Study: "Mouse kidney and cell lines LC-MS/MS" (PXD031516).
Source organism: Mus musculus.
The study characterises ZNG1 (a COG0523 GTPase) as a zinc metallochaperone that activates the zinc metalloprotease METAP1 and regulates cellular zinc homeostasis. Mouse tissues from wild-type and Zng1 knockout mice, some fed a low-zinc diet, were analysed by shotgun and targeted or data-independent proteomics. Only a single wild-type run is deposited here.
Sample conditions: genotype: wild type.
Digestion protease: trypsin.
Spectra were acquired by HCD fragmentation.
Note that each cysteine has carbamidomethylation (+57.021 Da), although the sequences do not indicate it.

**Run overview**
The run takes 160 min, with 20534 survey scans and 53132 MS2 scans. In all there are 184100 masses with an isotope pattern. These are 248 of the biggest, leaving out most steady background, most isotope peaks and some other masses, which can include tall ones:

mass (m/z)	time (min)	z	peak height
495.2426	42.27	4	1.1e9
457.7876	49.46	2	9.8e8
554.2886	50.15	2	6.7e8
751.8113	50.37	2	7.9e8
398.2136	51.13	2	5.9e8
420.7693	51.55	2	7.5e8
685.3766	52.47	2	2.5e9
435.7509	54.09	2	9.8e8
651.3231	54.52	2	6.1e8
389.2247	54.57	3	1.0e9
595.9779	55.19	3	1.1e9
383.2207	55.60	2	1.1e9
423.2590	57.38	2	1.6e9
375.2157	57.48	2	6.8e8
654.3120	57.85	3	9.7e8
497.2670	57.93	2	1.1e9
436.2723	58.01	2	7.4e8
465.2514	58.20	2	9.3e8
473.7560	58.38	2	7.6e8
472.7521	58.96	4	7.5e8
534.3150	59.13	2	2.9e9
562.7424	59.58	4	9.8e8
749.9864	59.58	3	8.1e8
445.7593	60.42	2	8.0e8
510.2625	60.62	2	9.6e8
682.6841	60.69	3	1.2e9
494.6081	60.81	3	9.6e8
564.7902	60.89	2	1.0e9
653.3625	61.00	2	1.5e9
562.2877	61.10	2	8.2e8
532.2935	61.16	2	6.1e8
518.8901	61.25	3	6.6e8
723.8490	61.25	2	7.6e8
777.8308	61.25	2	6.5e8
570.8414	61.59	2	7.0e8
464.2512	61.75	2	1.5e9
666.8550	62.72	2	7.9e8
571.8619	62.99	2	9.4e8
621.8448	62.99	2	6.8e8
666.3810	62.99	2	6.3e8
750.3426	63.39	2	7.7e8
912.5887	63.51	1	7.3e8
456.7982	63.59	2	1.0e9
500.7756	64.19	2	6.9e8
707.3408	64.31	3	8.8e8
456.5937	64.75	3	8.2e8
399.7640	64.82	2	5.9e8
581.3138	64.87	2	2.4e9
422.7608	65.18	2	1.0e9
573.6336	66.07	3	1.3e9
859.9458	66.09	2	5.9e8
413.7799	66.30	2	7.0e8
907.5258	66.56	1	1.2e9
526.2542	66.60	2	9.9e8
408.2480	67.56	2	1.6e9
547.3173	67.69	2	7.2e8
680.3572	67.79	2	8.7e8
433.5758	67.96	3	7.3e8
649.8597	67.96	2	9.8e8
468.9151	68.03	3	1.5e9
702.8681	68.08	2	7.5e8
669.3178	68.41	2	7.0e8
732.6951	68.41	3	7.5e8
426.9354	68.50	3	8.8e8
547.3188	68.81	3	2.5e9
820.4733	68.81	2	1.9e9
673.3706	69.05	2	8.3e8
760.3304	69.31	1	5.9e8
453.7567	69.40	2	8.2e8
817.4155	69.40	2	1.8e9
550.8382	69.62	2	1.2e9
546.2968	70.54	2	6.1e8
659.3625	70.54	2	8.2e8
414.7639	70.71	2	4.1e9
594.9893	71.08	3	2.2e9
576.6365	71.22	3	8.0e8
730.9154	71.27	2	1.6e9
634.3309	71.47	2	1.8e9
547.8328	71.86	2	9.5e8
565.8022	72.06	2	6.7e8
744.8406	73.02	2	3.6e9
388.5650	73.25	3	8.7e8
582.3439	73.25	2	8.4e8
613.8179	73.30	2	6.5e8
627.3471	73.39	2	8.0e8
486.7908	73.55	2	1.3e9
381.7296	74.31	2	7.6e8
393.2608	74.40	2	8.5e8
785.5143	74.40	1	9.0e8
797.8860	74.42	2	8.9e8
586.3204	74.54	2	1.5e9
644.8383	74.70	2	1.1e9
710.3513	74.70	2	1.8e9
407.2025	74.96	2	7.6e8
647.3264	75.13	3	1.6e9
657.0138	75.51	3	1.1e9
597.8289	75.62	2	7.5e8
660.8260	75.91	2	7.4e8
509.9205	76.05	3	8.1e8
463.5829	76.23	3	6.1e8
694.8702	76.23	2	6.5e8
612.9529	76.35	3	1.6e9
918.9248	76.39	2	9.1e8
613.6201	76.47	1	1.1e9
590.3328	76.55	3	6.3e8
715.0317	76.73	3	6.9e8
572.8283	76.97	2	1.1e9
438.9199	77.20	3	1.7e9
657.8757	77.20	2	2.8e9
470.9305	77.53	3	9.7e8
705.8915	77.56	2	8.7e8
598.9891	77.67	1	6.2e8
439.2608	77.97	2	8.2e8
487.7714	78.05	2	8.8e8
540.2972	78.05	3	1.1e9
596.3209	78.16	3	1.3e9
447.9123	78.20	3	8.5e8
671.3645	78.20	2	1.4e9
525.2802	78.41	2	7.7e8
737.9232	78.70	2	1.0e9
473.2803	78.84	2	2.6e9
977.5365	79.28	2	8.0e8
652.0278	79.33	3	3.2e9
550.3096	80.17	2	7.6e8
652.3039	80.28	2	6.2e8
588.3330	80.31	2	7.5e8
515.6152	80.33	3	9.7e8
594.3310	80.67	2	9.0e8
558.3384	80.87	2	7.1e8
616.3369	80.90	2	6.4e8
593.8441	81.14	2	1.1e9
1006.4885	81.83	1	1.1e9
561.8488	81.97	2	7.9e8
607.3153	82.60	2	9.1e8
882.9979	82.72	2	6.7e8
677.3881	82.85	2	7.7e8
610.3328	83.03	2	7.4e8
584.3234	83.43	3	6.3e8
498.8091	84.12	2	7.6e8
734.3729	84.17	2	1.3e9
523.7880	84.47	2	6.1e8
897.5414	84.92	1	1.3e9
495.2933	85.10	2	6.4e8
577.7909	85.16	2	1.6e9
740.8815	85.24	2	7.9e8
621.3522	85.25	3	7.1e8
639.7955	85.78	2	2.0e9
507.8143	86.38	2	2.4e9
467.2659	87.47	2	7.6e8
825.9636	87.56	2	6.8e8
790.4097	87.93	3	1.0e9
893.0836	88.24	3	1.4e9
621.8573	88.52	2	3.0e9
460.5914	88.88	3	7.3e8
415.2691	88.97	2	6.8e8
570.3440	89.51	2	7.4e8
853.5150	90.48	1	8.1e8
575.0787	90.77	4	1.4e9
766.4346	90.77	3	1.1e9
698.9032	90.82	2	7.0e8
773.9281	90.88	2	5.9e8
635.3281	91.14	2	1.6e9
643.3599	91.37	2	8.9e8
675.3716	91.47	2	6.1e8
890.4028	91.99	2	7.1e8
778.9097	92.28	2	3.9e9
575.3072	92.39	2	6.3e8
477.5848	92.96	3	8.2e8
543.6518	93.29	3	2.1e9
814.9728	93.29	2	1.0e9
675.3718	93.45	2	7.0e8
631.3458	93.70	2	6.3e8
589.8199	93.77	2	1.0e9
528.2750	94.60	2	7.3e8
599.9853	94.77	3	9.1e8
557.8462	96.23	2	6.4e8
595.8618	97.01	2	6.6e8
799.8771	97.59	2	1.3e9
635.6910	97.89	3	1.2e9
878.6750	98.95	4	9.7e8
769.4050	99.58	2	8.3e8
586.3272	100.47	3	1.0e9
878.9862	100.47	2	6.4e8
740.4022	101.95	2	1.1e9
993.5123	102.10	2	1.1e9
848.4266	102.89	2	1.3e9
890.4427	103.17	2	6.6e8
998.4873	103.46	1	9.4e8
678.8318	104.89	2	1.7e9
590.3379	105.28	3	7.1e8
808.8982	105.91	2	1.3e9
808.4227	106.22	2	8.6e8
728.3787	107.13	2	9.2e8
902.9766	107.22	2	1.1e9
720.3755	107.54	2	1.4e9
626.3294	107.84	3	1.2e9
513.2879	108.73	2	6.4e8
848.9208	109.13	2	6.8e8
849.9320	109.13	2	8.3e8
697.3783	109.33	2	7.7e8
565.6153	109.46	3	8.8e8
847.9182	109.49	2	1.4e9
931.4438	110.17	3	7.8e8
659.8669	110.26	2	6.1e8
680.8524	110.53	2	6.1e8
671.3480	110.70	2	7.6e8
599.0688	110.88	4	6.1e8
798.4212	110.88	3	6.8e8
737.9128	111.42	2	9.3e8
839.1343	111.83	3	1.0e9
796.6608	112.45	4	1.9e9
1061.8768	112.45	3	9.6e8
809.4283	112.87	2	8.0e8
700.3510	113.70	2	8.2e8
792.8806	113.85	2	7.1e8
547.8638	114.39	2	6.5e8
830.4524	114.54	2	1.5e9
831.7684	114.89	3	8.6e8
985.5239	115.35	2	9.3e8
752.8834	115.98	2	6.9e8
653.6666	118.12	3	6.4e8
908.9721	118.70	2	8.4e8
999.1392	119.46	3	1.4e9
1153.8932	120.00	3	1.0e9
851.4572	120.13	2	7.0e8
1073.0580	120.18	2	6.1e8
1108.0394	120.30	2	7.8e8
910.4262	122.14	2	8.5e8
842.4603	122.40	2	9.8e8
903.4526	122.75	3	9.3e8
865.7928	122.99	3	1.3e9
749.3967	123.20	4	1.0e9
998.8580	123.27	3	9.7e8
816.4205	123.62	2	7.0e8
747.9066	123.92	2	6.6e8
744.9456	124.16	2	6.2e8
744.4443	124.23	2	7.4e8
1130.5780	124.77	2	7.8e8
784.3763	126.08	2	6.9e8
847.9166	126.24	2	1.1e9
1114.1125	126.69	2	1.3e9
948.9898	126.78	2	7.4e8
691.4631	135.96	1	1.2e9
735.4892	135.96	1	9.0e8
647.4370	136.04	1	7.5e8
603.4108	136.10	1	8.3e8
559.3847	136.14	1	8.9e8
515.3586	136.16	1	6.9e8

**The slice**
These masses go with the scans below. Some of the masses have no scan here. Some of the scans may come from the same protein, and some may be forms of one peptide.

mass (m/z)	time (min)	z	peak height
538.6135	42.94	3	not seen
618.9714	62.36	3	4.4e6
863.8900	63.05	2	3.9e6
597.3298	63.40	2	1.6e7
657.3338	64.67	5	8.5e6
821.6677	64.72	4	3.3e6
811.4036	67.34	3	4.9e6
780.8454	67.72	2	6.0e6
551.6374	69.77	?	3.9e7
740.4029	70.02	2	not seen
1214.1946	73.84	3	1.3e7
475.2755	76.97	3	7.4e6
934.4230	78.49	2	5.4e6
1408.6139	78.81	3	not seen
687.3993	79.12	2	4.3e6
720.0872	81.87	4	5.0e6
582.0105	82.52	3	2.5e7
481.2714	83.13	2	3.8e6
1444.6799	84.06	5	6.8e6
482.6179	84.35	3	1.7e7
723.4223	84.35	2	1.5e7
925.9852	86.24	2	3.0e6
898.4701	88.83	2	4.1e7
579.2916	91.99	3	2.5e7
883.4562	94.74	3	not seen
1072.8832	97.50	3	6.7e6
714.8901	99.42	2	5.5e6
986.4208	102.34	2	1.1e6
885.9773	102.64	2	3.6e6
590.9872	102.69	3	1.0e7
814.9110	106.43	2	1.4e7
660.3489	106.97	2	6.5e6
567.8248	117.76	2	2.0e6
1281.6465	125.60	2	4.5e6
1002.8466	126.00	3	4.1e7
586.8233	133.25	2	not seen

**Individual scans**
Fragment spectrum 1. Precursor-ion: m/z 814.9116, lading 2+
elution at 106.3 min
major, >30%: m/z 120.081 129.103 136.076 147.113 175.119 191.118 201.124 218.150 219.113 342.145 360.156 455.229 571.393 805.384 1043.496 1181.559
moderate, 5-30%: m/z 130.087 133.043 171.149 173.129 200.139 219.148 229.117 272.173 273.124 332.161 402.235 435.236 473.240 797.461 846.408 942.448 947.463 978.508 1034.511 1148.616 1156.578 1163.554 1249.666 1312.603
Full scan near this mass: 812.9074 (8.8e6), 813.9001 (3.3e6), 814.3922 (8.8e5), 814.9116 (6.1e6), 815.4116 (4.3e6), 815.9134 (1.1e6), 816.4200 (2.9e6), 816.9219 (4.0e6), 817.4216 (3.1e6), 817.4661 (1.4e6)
Ions assigned: y1 at 147.113 | y2 at 218.150 | y7 at 805.384 | y8 at 942.448 | y9 at 1043.496 | y10 at 1156.578 | b2 at 273.124 | b3 at 360.156 | b4 at 473.240 | b10 at 1181.559 | b11 at 1312.603 | y1-H2O at 129.103 | y1-NH3 at 130.087 | y2-H2O at 200.139 | y2-NH3 at 201.124 | b3-H2O at 342.145 | b4-H2O at 455.229 | b10-H2O at 1163.554 | a3 at 332.161 | Imm-F at 120.081
Match: [Formyl]-FPSLLTHNENMVAK (strong)
Source protein: Large ribosomal subunit protein uL1 (Rpl10a, P53026)

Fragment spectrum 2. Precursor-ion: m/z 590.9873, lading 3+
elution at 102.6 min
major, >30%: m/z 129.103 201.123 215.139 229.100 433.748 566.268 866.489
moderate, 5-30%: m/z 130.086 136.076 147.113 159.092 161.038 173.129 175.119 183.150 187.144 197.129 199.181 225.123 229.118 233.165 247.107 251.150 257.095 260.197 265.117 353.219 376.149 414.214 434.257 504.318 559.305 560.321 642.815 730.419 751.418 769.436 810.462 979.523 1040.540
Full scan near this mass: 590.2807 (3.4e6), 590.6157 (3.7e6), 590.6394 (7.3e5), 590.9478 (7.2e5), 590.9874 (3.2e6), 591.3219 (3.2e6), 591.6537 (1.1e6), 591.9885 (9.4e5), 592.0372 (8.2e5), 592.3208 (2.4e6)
Ions assigned: y1 at 147.113 | y4 at 559.305 | y6 at 769.436 | y7 at 866.489 | y7++ at 433.748 | y1-H2O at 129.103 | y1-NH3 at 130.086 | b2-H2O at 225.123 | a2 at 215.139 | Imm-Y at 136.076
Match: ELGVEYTLPPLHFQK (strong)
Source protein: Small ribosomal subunit protein uS15m (Mrps15, Q9DC71)

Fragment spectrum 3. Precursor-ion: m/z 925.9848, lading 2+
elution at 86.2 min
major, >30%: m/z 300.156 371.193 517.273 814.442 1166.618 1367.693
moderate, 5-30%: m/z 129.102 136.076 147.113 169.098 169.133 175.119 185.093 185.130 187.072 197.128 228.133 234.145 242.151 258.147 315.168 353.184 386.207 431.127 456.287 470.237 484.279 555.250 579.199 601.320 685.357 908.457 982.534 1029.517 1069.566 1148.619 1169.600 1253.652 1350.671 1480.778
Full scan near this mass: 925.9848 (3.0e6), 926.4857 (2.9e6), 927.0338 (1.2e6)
Ions assigned: y1 at 175.119 | y5 at 517.273 | y8 at 814.442 | y10 at 982.534 | y11 at 1069.566 | y12 at 1166.618 | y13 at 1253.652 | y14 at 1367.693 | y15 at 1480.778 | b2 at 187.072 | b3 at 300.156 | b4 at 371.193 | b5 at 484.279 | b7 at 685.357 | y14-NH3 at 1350.671 | b4-H2O at 353.184 | internal PA at 169.098 | internal SP at 185.093 | internal IA at 185.130 | internal LN at 228.133 | internal LNS at 315.168 | internal ALNS at 386.207
Match: ADIALNSPSPAPSLPSASR (very strong)
Source protein: Rab11 family-interacting protein 5 (Rab11fip5, Q6ZQ33)

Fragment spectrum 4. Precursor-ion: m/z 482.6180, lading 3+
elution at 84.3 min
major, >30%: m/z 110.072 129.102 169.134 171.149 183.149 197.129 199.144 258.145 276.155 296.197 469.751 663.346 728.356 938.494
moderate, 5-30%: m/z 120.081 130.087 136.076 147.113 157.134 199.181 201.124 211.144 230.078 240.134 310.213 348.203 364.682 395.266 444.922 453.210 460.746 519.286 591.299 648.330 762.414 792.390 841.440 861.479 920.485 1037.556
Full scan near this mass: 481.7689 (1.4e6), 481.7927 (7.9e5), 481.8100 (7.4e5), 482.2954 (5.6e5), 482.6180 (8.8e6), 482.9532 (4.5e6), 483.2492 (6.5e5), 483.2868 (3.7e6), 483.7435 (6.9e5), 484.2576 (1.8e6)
Ions assigned: y1 at 147.113 | y2 at 276.155 | y5 at 591.299 | y6 at 728.356 | y6++ at 364.682 | y7 at 841.440 | y8 at 938.494 | y8++ at 469.751 | y9 at 1037.556 | y9++ at 519.286 | y12+++ at 444.922 | b2 at 211.144 | b3 at 310.213 | y1-H2O at 129.102 | y1-NH3 at 130.087 | y2-H2O at 258.145 | y8-H2O at 920.485 | y8-H2O++ at 460.746 | a2 at 183.149 | internal PV-CO at 169.134 | internal VV-CO at 171.149 | internal PV at 197.129 | internal VV at 199.144 | internal SL at 201.124 | internal PVV at 296.197 | internal PLH at 348.203 | internal PVVV at 395.266 | internal HSLD at 453.210 | internal PLHSLD at 663.346 | Imm-H at 110.072
Match: LPVVVPLHSLDEK (very strong)
Source protein: ATP-dependent clpX-like chaperone, mitochondrial (Clpx, Q9JHS4)

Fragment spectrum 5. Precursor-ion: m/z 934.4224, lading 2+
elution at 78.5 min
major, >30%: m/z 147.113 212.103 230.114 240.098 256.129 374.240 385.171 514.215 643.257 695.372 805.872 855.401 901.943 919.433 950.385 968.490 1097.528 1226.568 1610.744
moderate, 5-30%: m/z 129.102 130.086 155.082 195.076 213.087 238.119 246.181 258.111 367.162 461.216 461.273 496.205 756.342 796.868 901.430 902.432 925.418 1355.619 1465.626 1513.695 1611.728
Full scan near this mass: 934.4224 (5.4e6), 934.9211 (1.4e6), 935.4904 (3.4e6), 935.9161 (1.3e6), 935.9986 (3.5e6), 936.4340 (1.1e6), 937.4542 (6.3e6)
Ions assigned: y1 at 147.113 | y2 at 246.181 | y4 at 374.240 | y5 at 461.273 | y7 at 695.372 | y8 at 855.401 | y9 at 968.490 | y10 at 1097.528 | y11 at 1226.568 | y12 at 1355.619 | y14 at 1513.695 | y15 at 1610.744 | y15++ at 805.872 | b2 at 258.111 | y1-H2O at 129.102 | y1-NH3 at 130.086 | y15-H2O++ at 796.868 | b2-H2O at 240.098 | b5-NH3 at 496.205 | a2 at 230.114 | p-H2O++ at 925.418 | internal PG at 155.082 | internal PGT-H2O at 238.119 | internal PGT at 256.129 | internal EPGT at 385.171 | internal PGTEE at 514.215 | internal PGTEEE at 643.257
Match: QEPGTEEEICSFSGAVK (very strong)
Source protein: E3 ubiquitin-protein ligase TRIM33 (Trim33, Q99PP7)

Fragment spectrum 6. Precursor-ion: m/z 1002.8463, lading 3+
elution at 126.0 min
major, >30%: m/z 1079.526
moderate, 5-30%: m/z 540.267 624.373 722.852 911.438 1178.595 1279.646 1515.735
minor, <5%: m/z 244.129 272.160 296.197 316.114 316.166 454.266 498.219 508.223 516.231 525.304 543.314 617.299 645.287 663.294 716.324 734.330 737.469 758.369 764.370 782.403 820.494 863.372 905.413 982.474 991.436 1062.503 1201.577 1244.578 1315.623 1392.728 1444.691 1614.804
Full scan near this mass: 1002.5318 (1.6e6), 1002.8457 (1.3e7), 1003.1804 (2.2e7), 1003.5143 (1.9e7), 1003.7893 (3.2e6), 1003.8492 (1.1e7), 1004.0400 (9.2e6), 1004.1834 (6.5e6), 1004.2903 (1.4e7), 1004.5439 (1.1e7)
Ions assigned: y5 at 617.299 | y6 at 764.370 | y7 at 911.438 | y8 at 982.474 | y9 at 1079.526 | y9++ at 540.267 | y10 at 1178.595 | y11 at 1279.646 | y12 at 1392.728 | b3 at 272.160 | b5 at 516.231 | b6 at 663.294 | b7 at 734.330 | b8 at 863.372 | b9 at 991.436 | b11 at 1201.577 | b13 at 1444.691 | b13++ at 722.852 | b14 at 1515.735 | b14++ at 758.369 | b15 at 1614.804 | y9-NH3 at 1062.503 | b5-H2O at 498.219 | b6-H2O at 645.287 | b7-H2O at 716.324 | internal KD at 244.129 | internal AED at 316.114 | internal PAF at 316.166 | internal PIKD at 454.266 | internal PIKDA at 525.304 | internal PIKDAV at 624.373
Match: SLAEDFAEQPIKDAVITVPAFFNQAER (very strong)
Source protein: Hypoxia up-regulated protein 1 (Hyou1, Q9JKR6)

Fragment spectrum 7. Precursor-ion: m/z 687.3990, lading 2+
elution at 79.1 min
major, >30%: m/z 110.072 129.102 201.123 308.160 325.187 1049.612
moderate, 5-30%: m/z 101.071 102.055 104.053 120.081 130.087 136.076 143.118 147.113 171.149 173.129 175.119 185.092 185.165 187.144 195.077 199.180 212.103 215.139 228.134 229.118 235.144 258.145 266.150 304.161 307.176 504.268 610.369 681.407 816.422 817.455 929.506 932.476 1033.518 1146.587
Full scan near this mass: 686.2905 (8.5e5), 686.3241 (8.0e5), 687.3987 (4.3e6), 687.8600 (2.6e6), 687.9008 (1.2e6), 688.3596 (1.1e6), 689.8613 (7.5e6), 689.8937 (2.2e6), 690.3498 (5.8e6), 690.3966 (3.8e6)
Ions assigned: y1 at 175.119 | y6 at 610.369 | y7 at 681.407 | y11 at 1049.612 | b2 at 212.103 | b3 at 325.187 | b2-NH3 at 195.077 | b3-H2O at 307.176 | b3-NH3 at 308.160 | internal PAP at 266.150
Match: NPIPSALAPAPVAR (strong)
Source protein: Protein FAM110C (Fam110c, Q8VE94)

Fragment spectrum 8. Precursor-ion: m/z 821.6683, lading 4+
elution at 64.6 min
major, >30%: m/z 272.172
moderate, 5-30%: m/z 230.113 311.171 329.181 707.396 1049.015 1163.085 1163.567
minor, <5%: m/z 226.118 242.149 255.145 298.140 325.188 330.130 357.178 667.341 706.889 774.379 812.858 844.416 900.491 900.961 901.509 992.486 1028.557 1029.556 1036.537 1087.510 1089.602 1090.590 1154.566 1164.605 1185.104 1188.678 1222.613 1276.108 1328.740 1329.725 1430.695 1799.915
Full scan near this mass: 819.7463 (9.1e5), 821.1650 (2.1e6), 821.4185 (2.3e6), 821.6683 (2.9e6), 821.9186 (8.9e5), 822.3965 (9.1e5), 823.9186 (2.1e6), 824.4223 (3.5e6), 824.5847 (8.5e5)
Ions assigned: y2 at 272.172 | y8 at 774.379 | b2 at 230.113 | b3 at 329.181 | y2-NH3 at 255.145 | b3-H2O at 311.171 | b6-H2O at 667.341 | b9-H2O at 992.486 | internal IQ at 242.149 | internal PAE at 298.140 | internal IQD at 357.178
Match: QTVIQDPMPAEPHSQKPLASTHLTSAAGDPR via the M+3 peak (weak); alternatively QTVIQDPMPAEPHSQ[Deamidated]KPLASTHLTSAAGDPR via the M+2 peak (very weak)
Deamidation and a 13C precursor both add about 1 Da.
Source protein: Golgi-specific brefeldin A-resistance guanine nucleotide exchange factor 1 (Gbf1, Q6DFZ1), if the peptide is right

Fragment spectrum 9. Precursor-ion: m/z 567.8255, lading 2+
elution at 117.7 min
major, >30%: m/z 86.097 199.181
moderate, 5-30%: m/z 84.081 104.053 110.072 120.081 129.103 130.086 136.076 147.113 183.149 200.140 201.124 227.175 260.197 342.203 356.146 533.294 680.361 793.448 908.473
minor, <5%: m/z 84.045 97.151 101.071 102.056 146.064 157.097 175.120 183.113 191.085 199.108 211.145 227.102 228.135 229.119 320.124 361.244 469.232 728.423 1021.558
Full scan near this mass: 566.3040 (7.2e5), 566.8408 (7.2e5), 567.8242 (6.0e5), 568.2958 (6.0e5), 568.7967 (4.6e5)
Ions assigned: y1 at 147.113 | y2 at 260.197 | y3 at 361.244 | y5 at 533.294 | y6 at 680.361 | y7 at 793.448 | y8 at 908.473 | y9 at 1021.558 | b2 at 227.175 | b3 at 342.203 | y1-H2O at 129.103 | y1-NH3 at 130.086 | a2 at 199.181 | internal LD-CO at 201.124 | internal LD at 229.119 | internal FGD at 320.124 | Imm-K-NH3 at 84.081 | Imm-L/I at 86.097 | Imm-F at 120.081
Match: LLDLFGDTLK (very strong)
Source protein: Pericentrin (Pcnt, P48725)

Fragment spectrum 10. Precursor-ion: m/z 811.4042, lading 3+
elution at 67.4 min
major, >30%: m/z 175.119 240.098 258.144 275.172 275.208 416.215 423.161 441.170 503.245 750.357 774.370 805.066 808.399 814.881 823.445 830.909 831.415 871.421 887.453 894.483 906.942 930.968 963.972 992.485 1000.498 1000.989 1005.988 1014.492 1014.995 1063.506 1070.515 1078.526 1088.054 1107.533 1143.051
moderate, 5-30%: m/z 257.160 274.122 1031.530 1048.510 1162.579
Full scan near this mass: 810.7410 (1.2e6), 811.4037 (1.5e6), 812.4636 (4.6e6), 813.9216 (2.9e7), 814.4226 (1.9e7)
Ions assigned: y2 at 275.208 | y14++ at 774.370 | y15++ at 830.909 | y16++ at 887.453 | y17++ at 930.968 | y20++ at 1088.054 | b2-H2O at 240.098 | b4-H2O at 441.170 | y15++ isotope at 831.415
Match: EQNSLSLLEASEADRDAVNDKK (strong)
Source protein: Arginine/serine-rich protein PNISR (Pnisr, A2AJT4)

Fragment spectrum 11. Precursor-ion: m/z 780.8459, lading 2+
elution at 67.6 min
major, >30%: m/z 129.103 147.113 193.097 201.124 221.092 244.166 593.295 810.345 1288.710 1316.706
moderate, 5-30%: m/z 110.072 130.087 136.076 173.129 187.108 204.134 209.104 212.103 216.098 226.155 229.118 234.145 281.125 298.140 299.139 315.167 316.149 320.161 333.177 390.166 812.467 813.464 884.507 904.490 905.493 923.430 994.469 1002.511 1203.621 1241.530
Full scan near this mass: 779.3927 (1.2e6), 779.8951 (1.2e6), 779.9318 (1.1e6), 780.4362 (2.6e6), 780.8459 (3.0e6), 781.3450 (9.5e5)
Ions assigned: y1 at 147.113 | y2 at 204.134 | y3 at 333.177 | y5 at 593.295 | y7 at 810.345 | y8 at 923.430 | y9 at 994.469 | y11 at 1241.530 | b2 at 221.092 | b3 at 320.161 | y1-H2O at 129.103 | y1-NH3 at 130.087 | y2-NH3 at 187.108 | y3-H2O at 315.167 | y3-NH3 at 316.149 | a2 at 193.097 | internal PYE at 390.166 | Imm-Y at 136.076
Match: GYVSCALGCPYEGK (very strong)
Source protein: Hydroxymethylglutaryl-CoA lyase, mitochondrial (Hmgcl, P38060)

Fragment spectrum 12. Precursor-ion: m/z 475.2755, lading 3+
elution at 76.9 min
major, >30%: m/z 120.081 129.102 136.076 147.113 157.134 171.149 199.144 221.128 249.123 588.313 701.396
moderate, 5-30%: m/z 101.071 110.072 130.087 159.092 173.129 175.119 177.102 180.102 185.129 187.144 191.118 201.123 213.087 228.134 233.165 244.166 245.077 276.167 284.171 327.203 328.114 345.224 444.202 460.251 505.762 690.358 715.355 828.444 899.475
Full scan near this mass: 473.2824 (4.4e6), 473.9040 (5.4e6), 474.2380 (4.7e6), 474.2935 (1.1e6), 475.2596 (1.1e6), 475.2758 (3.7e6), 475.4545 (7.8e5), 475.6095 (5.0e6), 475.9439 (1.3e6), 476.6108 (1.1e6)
Ions assigned: y1 at 147.113 | y2 at 284.171 | y3 at 444.202 | y6 at 715.355 | y7 at 828.444 | y8 at 899.475 | b2 at 199.144 | y1-H2O at 129.102 | y1-NH3 at 130.087 | y9-NH3++ at 505.762 | a2 at 171.149 | internal VVQ at 327.203 | Imm-Q at 101.071 | Imm-H at 110.072
Match: VVVVQAISALCHK (very strong)
Source protein: Coatomer subunit gamma-2 (Copg2, Q9QXK3)

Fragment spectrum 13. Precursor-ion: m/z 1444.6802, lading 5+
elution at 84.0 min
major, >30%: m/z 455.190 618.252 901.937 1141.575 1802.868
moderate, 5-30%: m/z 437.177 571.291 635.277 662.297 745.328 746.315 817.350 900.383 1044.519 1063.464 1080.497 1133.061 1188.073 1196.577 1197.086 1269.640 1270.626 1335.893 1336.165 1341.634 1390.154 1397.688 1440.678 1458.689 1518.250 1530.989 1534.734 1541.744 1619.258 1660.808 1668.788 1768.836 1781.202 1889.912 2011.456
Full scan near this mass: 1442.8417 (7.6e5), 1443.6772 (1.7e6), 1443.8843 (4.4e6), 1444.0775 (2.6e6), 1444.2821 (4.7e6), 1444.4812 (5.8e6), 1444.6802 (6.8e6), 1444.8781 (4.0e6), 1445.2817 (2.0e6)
Ions assigned: no ion series assigned
Match: not identified

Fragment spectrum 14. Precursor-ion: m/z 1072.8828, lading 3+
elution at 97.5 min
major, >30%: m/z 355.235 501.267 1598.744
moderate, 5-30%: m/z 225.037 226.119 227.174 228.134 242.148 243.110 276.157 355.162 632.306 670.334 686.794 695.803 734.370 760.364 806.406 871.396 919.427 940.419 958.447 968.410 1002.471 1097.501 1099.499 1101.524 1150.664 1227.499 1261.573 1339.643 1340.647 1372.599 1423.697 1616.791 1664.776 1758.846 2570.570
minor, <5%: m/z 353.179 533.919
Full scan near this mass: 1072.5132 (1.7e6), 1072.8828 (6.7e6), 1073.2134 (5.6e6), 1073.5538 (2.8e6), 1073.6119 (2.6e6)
Ions assigned: y2 at 276.157 | y4 at 501.267 | y5 at 632.306 | y6 at 760.364 | y8 at 1002.471 | y9 at 1101.524 | y25++ at 1339.643 | b2 at 227.174 | b3 at 355.235 | y7-NH3 at 871.396 | y13-H2O at 1598.744 | internal PQ at 226.119 | internal QV at 228.134 | internal LQ at 242.148 | internal NQ at 243.110 | internal PQE at 355.162
Match: LLQIAGISPHGNALGASMQQQVNQQMPQEK (strong)
Source protein: ATP-dependent clpX-like chaperone, mitochondrial (Clpx, Q9JHS4)

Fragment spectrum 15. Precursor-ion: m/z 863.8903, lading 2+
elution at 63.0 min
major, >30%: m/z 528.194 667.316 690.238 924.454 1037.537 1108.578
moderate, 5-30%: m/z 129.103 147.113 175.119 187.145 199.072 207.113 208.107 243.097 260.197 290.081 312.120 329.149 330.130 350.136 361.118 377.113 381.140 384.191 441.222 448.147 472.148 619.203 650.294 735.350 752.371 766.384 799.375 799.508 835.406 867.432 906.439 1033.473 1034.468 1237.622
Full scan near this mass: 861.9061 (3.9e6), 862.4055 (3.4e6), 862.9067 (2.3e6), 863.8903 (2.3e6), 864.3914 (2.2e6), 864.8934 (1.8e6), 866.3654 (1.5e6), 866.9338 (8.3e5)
Ions assigned: y1 at 175.119 | y3 at 441.222 | y5 at 667.316 | y6 at 766.384 | y7 at 867.432 | y8 at 924.454 | y9 at 1037.537 | y10 at 1108.578 | y11 at 1237.622 | b2 at 243.097 | b3 at 330.130 | b5 at 619.203 | b6 at 690.238 | y5-NH3 at 650.294 | y8-H2O at 906.439 | b3-H2O at 312.120 | b4-H2O at 472.148 | internal CE at 290.081 | internal CEA at 361.118 | internal ESC at 377.113 | internal SCEA at 448.147
Match: [Acetyl]-AESCEALGTVPEHER (very strong)
Source protein: Exocyst complex component 6 (Exoc6, Q8R313)

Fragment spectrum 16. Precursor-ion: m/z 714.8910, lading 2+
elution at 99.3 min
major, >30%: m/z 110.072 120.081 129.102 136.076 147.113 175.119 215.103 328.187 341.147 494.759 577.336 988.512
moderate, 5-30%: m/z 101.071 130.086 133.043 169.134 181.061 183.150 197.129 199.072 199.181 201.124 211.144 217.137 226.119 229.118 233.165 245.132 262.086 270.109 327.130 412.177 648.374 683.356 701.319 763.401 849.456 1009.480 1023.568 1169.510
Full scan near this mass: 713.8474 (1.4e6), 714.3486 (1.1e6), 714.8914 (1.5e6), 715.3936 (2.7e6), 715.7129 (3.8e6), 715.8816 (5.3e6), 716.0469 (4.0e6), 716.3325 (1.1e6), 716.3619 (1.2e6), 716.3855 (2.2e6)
Ions assigned: y1 at 147.113 | y5 at 577.336 | y6 at 648.374 | y7 at 763.401 | y9 at 988.512 | y9++ at 494.759 | b2 at 215.103 | b3 at 328.187 | y1-H2O at 129.102 | y1-NH3 at 130.086 | internal LP-CO at 183.150 | internal DL-CO at 201.124 | internal LP at 211.144 | internal PQ at 226.119 | internal DL at 229.118 | internal PQD at 341.147 | Imm-Q at 101.071 | Imm-Y at 136.076
Match: VDLLPQDAPGYLK (very strong)
Source protein: Nitric oxide-associated protein 1 (Noa1, Q9JJG9)

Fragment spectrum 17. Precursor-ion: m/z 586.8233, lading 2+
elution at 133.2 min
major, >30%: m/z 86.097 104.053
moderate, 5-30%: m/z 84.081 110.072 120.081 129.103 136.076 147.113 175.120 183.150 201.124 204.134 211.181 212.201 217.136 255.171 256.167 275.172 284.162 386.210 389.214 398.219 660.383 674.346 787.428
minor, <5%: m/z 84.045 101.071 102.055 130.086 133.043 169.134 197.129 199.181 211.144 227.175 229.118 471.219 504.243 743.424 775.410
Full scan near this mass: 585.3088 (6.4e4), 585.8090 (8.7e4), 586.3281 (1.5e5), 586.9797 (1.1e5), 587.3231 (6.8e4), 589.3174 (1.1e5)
Ions assigned: y1 at 147.113 | y2 at 204.134 | y3 at 275.172 | y4 at 389.214 | y5 at 504.243 | y7 at 674.346 | y8 at 787.428 | b2 at 255.171 | b3 at 386.210 | y1-H2O at 129.103 | y1-NH3 at 130.086 | a2 at 227.175 | internal LD-CO at 201.124 | internal LD at 229.118 | Imm-K-NH3 at 84.081 | Imm-L/I at 86.097 | Imm-M at 104.053
Match: [Formyl]-LLMLGLDNAGK (strong)
Source protein: ADP-ribosylation factor-like protein 2 (Arl2, Q9D0J4)

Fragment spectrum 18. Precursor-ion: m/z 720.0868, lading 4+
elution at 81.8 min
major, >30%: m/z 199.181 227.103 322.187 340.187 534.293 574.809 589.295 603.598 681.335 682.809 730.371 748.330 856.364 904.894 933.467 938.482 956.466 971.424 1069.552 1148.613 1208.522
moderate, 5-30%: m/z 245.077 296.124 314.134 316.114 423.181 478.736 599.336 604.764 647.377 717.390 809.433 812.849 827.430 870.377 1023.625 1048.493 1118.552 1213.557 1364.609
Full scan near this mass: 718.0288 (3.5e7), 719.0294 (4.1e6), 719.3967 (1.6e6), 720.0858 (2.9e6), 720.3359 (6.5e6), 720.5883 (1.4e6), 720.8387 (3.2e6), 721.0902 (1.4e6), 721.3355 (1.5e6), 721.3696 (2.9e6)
Ions assigned: y5 at 589.295 | y6 at 717.390 | y8 at 933.467 | y9 at 1048.493 | y10 at 1208.522 | y10++ at 604.764 | y12 at 1364.609 | y12++ at 682.809 | y13++ at 748.330 | y14++ at 812.849 | y15++ at 856.364 | y16++ at 904.894 | y16+++ at 603.598 | b4 at 423.181 | b7 at 730.371 | b8 at 827.430 | b9 at 956.466 | b9++ at 478.736 | b10 at 1069.552 | internal PE at 227.103 | internal PSE-H2O at 296.124 | internal PSE at 314.134 | internal LPE at 340.187 | internal PPLPE at 534.293 | internal PPLPEI at 647.377
Match: MPGHPPLPEIPSEMGVCDSEKPESTR (very strong)
Source protein: Golgi-specific brefeldin A-resistance guanine nucleotide exchange factor 1 (Gbf1, Q6DFZ1)

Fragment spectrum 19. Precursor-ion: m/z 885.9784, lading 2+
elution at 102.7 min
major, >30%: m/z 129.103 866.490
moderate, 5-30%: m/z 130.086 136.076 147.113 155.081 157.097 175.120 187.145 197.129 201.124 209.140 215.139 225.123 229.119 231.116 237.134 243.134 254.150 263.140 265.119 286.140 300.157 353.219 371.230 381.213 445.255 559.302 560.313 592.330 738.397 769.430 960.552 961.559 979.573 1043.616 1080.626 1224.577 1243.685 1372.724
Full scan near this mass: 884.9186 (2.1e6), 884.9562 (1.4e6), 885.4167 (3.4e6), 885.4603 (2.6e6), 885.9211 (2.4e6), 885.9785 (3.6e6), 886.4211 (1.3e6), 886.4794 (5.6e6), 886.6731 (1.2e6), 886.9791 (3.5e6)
The same neutral mass as scan 2, in a different charge state and at about the same time. Recurring here: that scan's y1, y4, y6 and y7.
Ions assigned: y1 at 147.113 | y4 at 559.302 | y6 at 769.430 | y7 at 866.490 | y8 at 979.573 | y9 at 1080.626 | y10 at 1243.685 | y11 at 1372.724 | b2 at 243.134 | b3 at 300.157 | y1-H2O at 129.103 | y1-NH3 at 130.086 | b2-H2O at 225.123 | b4-H2O at 381.213 | a2 at 215.139 | internal GV at 157.097 | internal VE-CO at 201.124 | internal VE at 229.119 | internal YT at 265.119 | internal GVE at 286.140 | internal PPLH at 445.255 | Imm-Y at 136.076
Match: ELGVEYTLPPLHFQK (very strong)
Source protein: Small ribosomal subunit protein uS15m (Mrps15, Q9DC71)

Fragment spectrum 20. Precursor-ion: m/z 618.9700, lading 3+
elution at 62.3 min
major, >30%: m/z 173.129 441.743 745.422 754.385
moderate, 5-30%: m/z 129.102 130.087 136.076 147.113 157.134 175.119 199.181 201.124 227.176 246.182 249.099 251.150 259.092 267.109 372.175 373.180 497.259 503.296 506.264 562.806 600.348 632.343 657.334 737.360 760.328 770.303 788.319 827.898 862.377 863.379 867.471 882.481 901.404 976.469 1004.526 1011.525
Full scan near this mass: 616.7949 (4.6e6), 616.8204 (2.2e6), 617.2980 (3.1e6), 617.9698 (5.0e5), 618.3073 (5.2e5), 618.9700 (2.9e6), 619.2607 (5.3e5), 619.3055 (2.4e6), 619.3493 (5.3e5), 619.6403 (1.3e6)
Ions assigned: y1 at 175.119 | y5 at 657.334 | y6 at 754.385 | y7 at 867.471 | y8 at 1004.526 | y14++ at 827.898 | b2 at 201.124 | y6-NH3 at 737.360 | a2 at 173.129 | internal HL at 251.150
Match: TVATEDFSHLPPEQQR (strong)
Source protein: Cdc42-interacting protein 4 (Trip10, Q8CJ53)

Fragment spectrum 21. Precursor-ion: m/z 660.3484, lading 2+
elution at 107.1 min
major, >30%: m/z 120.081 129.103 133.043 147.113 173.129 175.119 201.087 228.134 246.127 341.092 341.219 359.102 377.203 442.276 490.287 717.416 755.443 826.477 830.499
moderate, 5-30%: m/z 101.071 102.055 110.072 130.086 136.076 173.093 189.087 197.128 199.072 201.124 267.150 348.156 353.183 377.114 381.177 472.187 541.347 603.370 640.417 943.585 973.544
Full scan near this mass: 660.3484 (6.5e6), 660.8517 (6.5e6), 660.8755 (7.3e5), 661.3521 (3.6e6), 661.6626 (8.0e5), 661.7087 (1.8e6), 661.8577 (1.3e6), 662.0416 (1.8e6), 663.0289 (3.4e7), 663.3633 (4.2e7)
Ions assigned: y1 at 147.113 | y3 at 377.203 | y4 at 490.287 | y5 at 603.370 | y6 at 717.416 | y7 at 830.499 | y8 at 943.585 | b3 at 377.114 | y1-H2O at 129.103 | y1-NH3 at 130.086 | b2-H2O at 199.072 | b3-H2O at 359.102 | b4-H2O at 472.187 | a1 at 102.055 | a2 at 189.087 | internal ILN at 341.219 | Imm-C(cam) at 133.043
Match: ESCILNLLTEK (very strong)
Source protein: Nitric oxide-associated protein 1 (Noa1, Q9JJG9)

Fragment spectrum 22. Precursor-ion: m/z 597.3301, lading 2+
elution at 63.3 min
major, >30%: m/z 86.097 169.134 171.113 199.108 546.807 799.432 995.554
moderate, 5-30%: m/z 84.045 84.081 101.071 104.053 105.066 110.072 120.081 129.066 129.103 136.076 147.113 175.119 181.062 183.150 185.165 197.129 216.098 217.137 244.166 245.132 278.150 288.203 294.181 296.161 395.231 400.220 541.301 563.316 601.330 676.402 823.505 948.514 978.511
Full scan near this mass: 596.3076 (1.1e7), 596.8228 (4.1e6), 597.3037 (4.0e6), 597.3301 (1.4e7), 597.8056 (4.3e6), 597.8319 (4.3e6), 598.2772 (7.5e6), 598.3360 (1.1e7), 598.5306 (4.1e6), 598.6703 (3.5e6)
Ions assigned: y1 at 175.119 | y2 at 288.203 | y5 at 601.330 | y7 at 799.432 | y7++ at 400.220 | y9 at 995.554 | y10++ at 546.807 | b2 at 199.108 | b3 at 296.161 | b4 at 395.231 | b3-H2O at 278.150 | a2 at 171.113 | internal PV-CO at 169.134 | internal PV at 197.129 | internal PPV at 294.181 | Imm-E-H2O at 84.045 | Imm-L/I at 86.097
Match: TPPVPTPSEIR (very strong)
Source protein: a variant or close relative of 28S rRNA (cytosine-C(5))-methyltransferase (Nop2, Q922K7)

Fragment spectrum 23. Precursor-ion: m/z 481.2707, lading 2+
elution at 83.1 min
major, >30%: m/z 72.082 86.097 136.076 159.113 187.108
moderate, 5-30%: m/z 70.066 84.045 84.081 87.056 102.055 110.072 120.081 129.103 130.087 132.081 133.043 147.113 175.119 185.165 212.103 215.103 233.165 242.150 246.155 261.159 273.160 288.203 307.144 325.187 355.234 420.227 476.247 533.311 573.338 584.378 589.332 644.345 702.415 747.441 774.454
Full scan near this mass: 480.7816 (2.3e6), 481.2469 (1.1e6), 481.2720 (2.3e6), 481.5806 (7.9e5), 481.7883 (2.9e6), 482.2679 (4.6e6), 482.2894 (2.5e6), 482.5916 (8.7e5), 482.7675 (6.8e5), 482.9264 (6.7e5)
Ions assigned: y1 at 147.113 | y5 at 584.378 | y6 at 747.441 | b2 at 215.103 | y1-H2O at 129.103 | y1-NH3 at 130.087 | a2 at 187.108 | internal PN at 212.103 | internal PNL at 325.187 | Imm-P at 70.066 | Imm-V at 72.082 | Imm-K-NH3 at 84.081 | Imm-L/I at 86.097 | Imm-N at 87.056 | Imm-Y at 136.076
Match: DVYPNLLK (strong)
Source protein: Non-structural maintenance of chromosomes element 3 homolog (Nsmce3, Q9CPR8)

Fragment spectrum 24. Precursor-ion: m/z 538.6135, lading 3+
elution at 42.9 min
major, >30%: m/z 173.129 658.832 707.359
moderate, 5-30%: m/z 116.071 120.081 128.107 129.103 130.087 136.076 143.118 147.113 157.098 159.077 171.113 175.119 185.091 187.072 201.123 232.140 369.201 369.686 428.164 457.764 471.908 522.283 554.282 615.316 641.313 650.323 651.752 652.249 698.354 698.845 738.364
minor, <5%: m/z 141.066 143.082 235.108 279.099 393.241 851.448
Ions assigned: y1 at 175.119 | y6++ at 393.241 | y7++ at 457.764 | y8++ at 522.283 | y10++ at 615.316 | y11++ at 658.832 | y12++ at 707.359 | y12+++ at 471.908 | b2 at 201.123 | y11-NH3++ at 650.323 | y12-H2O++ at 698.354 | y12-NH3++ at 698.845 | a2 at 173.129 | internal PS-CO at 157.098 | internal GE-CO at 159.077 | internal PS at 185.091 | internal GE at 187.072
Match: TVPSGEEERNNILR (very strong)
Source protein: Zinc finger protein 185 (Zfp185, G5E8W8)

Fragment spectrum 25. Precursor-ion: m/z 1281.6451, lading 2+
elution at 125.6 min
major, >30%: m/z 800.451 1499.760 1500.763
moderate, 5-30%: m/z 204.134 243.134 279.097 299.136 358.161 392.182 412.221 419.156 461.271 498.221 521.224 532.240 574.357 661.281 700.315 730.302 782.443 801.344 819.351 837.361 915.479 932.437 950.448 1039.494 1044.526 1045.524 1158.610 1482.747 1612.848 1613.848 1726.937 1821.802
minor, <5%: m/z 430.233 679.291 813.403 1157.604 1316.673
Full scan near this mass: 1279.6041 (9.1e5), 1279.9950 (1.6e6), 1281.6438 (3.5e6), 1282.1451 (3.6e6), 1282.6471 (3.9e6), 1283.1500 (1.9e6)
Ions assigned: y2 at 204.134 | y5 at 461.271 | y6 at 574.357 | y8 at 800.451 | y9 at 915.479 | y10 at 1044.526 | y11 at 1157.604 | y15 at 1499.760 | y16 at 1612.848 | b2 at 279.097 | b3 at 392.182 | b4 at 521.224 | b6 at 679.291 | b8 at 837.361 | b9 at 950.448 | y8-H2O at 782.443 | b6-H2O at 661.281 | b8-H2O at 819.351 | b9-H2O at 932.437 | b10-H2O at 1045.524 | b15-H2O at 1500.763 | internal LE at 243.134 | internal DLE at 358.161 | y11 isotope at 1158.610 | y16 isotope at 1613.848
Match: YDLESASAILPSSALEDPELGSLGK (very strong)
Source protein: Rab11 family-interacting protein 5 (Rab11fip5, Q6ZQ33)

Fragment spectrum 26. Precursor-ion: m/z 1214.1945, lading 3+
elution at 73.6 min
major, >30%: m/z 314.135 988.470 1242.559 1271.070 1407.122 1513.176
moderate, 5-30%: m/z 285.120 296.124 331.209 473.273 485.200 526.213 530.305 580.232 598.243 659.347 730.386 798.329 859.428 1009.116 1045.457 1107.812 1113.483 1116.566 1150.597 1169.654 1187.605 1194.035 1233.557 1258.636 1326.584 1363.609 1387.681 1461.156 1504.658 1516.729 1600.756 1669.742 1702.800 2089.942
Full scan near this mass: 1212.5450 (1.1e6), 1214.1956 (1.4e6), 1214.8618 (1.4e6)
Ions assigned: y3 at 331.209 | y5 at 530.305 | y6 at 659.347 | y7 at 730.386 | y8 at 859.428 | y9 at 988.470 | y10 at 1116.566 | y11 at 1187.605 | y12 at 1258.636 | y13 at 1387.681 | y14 at 1516.729 | y16 at 1702.800 | y19 at 2089.942 | y19++ at 1045.457 | y22++ at 1194.035 | y23++ at 1242.559 | y24++ at 1271.070 | y26++ at 1363.609 | y27++ at 1407.122 | y29++ at 1513.176 | y32++ at 1669.742 | y32+++ at 1113.483 | y23-H2O++ at 1233.557 | y25-NH3++ at 1326.584 | y29-NH3++ at 1504.658 | b3-H2O at 285.120 | b6-H2O at 598.243 | internal PSE-H2O at 296.124 | internal PSE at 314.135 | internal PDSGQ at 485.200 | internal PSEPD at 526.213
Match: NSTPSEPDSGQGPPAEEEEGEEEAAKEEAEAQGVR (very strong)
Source protein: Hepatoma-derived growth factor (Hdgf, P51859)

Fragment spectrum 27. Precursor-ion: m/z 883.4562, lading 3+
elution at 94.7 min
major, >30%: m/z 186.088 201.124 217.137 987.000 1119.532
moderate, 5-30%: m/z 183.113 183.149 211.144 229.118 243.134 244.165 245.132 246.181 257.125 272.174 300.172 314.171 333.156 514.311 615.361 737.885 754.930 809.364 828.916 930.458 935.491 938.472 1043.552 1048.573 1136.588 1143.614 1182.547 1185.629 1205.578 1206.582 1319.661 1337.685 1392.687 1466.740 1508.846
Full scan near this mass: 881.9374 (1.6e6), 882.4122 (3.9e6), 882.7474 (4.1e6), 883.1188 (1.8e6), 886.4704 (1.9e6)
Ions assigned: y5 at 615.361 | y10 at 1143.614 | y12 at 1337.685 | y13++ at 737.885 | y17++ at 930.458 | y18++ at 987.000 | y19++ at 1043.552 | b2 at 229.118 | y12-H2O at 1319.661 | y15-NH3++ at 828.916 | a2 at 201.124 | internal ALE at 314.171 | internal FGQ at 333.156
Match: EVFGQLLAN[Deamidated]QAHGHSQALEALQQR via the M+2 peak (weak); alternatively EVFGQLLANQ[Deamidated]AHGHSQALEALQQR via the M+2 peak (very weak)
Source protein: Pericentrin (Pcnt, P48725), if the peptide is right

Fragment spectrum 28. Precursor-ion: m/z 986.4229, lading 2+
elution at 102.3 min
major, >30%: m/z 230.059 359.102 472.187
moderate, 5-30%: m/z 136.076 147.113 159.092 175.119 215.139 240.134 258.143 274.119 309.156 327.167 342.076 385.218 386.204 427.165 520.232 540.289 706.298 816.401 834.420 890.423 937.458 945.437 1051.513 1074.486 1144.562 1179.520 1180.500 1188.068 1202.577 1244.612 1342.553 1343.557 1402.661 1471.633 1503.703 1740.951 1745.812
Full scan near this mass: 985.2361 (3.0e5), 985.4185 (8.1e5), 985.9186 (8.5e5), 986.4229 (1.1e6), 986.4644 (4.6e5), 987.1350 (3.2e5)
Ions assigned: y1 at 175.119 | y4 at 520.232 | y6 at 706.298 | y8 at 890.423 | y11 at 1342.553 | a2 at 274.119 | Imm-Y at 136.076 | Imm-W at 159.092 | y11 isotope at 1343.557
Match: DWPTQYCEALADEESR via the M+2 peak (moderate)
Source protein: Non-structural maintenance of chromosomes element 3 homolog (Nsmce3, Q9CPR8), if the peptide is right

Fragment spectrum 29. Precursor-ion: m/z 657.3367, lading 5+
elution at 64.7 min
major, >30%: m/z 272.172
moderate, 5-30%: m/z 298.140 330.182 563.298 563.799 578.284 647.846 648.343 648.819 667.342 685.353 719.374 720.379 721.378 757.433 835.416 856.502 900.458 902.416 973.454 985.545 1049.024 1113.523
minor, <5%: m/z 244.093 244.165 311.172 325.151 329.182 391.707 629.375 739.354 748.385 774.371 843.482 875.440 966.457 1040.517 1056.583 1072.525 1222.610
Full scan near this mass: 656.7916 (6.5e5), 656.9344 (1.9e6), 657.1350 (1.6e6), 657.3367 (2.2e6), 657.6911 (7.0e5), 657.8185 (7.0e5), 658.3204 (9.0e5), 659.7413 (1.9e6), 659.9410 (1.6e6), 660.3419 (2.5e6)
Ions assigned: y2 at 272.172 | y8 at 774.371 | b3 at 329.182 | b6 at 685.353 | b3-H2O at 311.172 | b6-H2O at 667.342 | internal AGD at 244.093 | internal PAE at 298.140
Match: QTVIQDPMPAEPHSQKPLASTHLTSAAGDPR via the M+2 peak (weak)
Source protein: Golgi-specific brefeldin A-resistance guanine nucleotide exchange factor 1 (Gbf1, Q6DFZ1), if the peptide is right

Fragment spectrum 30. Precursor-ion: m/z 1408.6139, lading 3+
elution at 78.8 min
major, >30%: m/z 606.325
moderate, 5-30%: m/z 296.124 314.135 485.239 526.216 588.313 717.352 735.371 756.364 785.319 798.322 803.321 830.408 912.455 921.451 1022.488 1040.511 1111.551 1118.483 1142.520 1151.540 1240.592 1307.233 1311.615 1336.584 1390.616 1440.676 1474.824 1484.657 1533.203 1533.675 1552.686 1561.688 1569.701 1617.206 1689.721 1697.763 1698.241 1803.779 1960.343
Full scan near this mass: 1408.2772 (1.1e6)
Ions assigned: y4 at 485.239 | y6 at 756.364 | y8 at 912.455 | y9 at 1040.511 | y10 at 1111.551 | y11 at 1240.592 | y12 at 1311.615 | y13 at 1440.676 | y14 at 1569.701 | y21++ at 1142.520 | y27++ at 1484.657 | y28++ at 1533.203 | y29++ at 1561.688 | y32++ at 1697.763 | y34++ at 1803.779 | y37++ at 1960.343 | y37+++ at 1307.233 | y9-H2O at 1022.488 | y14-NH3 at 1552.686 | y30-NH3++ at 1617.206 | internal PSE-H2O at 296.124 | internal PSE at 314.135 | internal PSEPD at 526.216
Match: NSTPSEPDSGQGPPAEEEEGEEEAAKEEAEAQGVRDHESL via the M+2 peak (strong)
Source protein: Hepatoma-derived growth factor (Hdgf, P51859)

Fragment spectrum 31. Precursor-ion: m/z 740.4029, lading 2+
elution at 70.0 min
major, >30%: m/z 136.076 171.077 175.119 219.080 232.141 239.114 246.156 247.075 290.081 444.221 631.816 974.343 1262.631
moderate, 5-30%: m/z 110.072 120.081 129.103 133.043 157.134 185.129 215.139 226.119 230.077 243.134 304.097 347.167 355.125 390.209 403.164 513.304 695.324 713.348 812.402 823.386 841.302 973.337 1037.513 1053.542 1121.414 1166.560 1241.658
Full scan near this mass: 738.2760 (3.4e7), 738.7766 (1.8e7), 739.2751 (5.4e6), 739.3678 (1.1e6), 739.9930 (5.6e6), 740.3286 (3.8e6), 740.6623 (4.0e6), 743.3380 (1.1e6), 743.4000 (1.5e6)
Ions assigned: y1 at 175.119 | y4 at 390.209 | y8 at 812.402 | y10 at 1053.542 | b2 at 185.129 | a2 at 157.134 | Imm-H at 110.072
Match: ALLELQGHLDGASR (strong)
Source protein: Rab11 family-interacting protein 5 (Rab11fip5, Q6ZQ33)

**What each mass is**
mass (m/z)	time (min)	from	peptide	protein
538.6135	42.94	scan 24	TVPSGEEERNNILR	Zfp185
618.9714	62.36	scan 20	TVATEDFSHLPPEQQR	Trip10
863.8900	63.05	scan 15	[Acetyl]-AESCEALGTVPEHER	Exoc6
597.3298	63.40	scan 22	TPPVPTPSEIR	a variant or close relative of Nop2
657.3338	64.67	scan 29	QTVIQDPMPAEPHSQKPLASTHLTSAAGDPR via the M+2 peak (uncertain)	Gbf1, if the peptide is right
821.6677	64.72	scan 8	QTVIQDPMPAEPHSQKPLASTHLTSAAGDPR via the M+3 peak (uncertain)	Gbf1, if the peptide is right
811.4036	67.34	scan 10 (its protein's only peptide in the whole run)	EQNSLSLLEASEADRDAVNDKK	Pnisr (rests on one peptide)
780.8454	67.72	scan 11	GYVSCALGCPYEGK	Hmgcl
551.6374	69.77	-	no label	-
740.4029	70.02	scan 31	ALLELQGHLDGASR	Rab11fip5
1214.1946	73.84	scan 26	NSTPSEPDSGQGPPAEEEEGEEEAAKEEAEAQGVR	Hdgf
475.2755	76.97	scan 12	VVVVQAISALCHK	Copg2
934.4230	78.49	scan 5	QEPGTEEEICSFSGAVK	Trim33
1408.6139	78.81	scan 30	NSTPSEPDSGQGPPAEEEEGEEEAAKEEAEAQGVRDHESL via the M+2 peak	Hdgf
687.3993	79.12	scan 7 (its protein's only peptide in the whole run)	NPIPSALAPAPVAR	Fam110c (rests on one peptide)
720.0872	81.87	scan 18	MPGHPPLPEIPSEMGVCDSEKPESTR	Gbf1
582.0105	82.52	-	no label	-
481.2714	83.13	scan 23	DVYPNLLK	Nsmce3
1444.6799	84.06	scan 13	no label	-
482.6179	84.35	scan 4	LPVVVPLHSLDEK	Clpx
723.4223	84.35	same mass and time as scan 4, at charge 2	LPVVVPLHSLDEK	Clpx
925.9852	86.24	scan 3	ADIALNSPSPAPSLPSASR	Rab11fip5
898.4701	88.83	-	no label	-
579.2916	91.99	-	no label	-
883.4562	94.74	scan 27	EVFGQLLAN[Deamidated]QAHGHSQALEALQQR via the M+2 peak (uncertain)	Pcnt, if the peptide is right
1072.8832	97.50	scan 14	LLQIAGISPHGNALGASMQQQVNQQMPQEK	Clpx
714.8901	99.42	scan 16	VDLLPQDAPGYLK	Noa1
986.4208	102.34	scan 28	DWPTQYCEALADEESR via the M+2 peak (uncertain)	Nsmce3, if the peptide is right
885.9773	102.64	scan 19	ELGVEYTLPPLHFQK	Mrps15
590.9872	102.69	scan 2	ELGVEYTLPPLHFQK	Mrps15
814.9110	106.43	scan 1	[Formyl]-FPSLLTHNENMVAK	Rpl10a
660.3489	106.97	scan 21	ESCILNLLTEK	Noa1
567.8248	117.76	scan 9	LLDLFGDTLK	Pcnt
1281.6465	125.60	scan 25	YDLESASAILPSSALEDPELGSLGK	Rab11fip5
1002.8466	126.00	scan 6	SLAEDFAEQPIKDAVITVPAFFNQAER	Hyou1
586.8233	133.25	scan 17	[Formyl]-LLMLGLDNAGK	Arl2

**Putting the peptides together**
- Scans 3, 25 and 31: 3 peptides of Rab11 family-interacting protein 5 (Rab11fip5, Q6ZQ33). These scans cover residues 238-262, 355-368 and 635-653 of its 1353 residues.
- Scans 4 and 14: 2 peptides of ATP-dependent clpX-like chaperone, mitochondrial (Clpx, Q9JHS4). These scans cover residues 241-270 and 501-513 of its 634 residues.
- Scans 16 and 21: 2 peptides of Nitric oxide-associated protein 1 (Noa1, Q9JJG9). These scans cover residues 251-263 and 504-514 of its 693 residues.
- Scans 26 and 30: 2 peptides of Hepatoma-derived growth factor (Hdgf, P51859). These scans cover residues 198-237 of its 237 residues.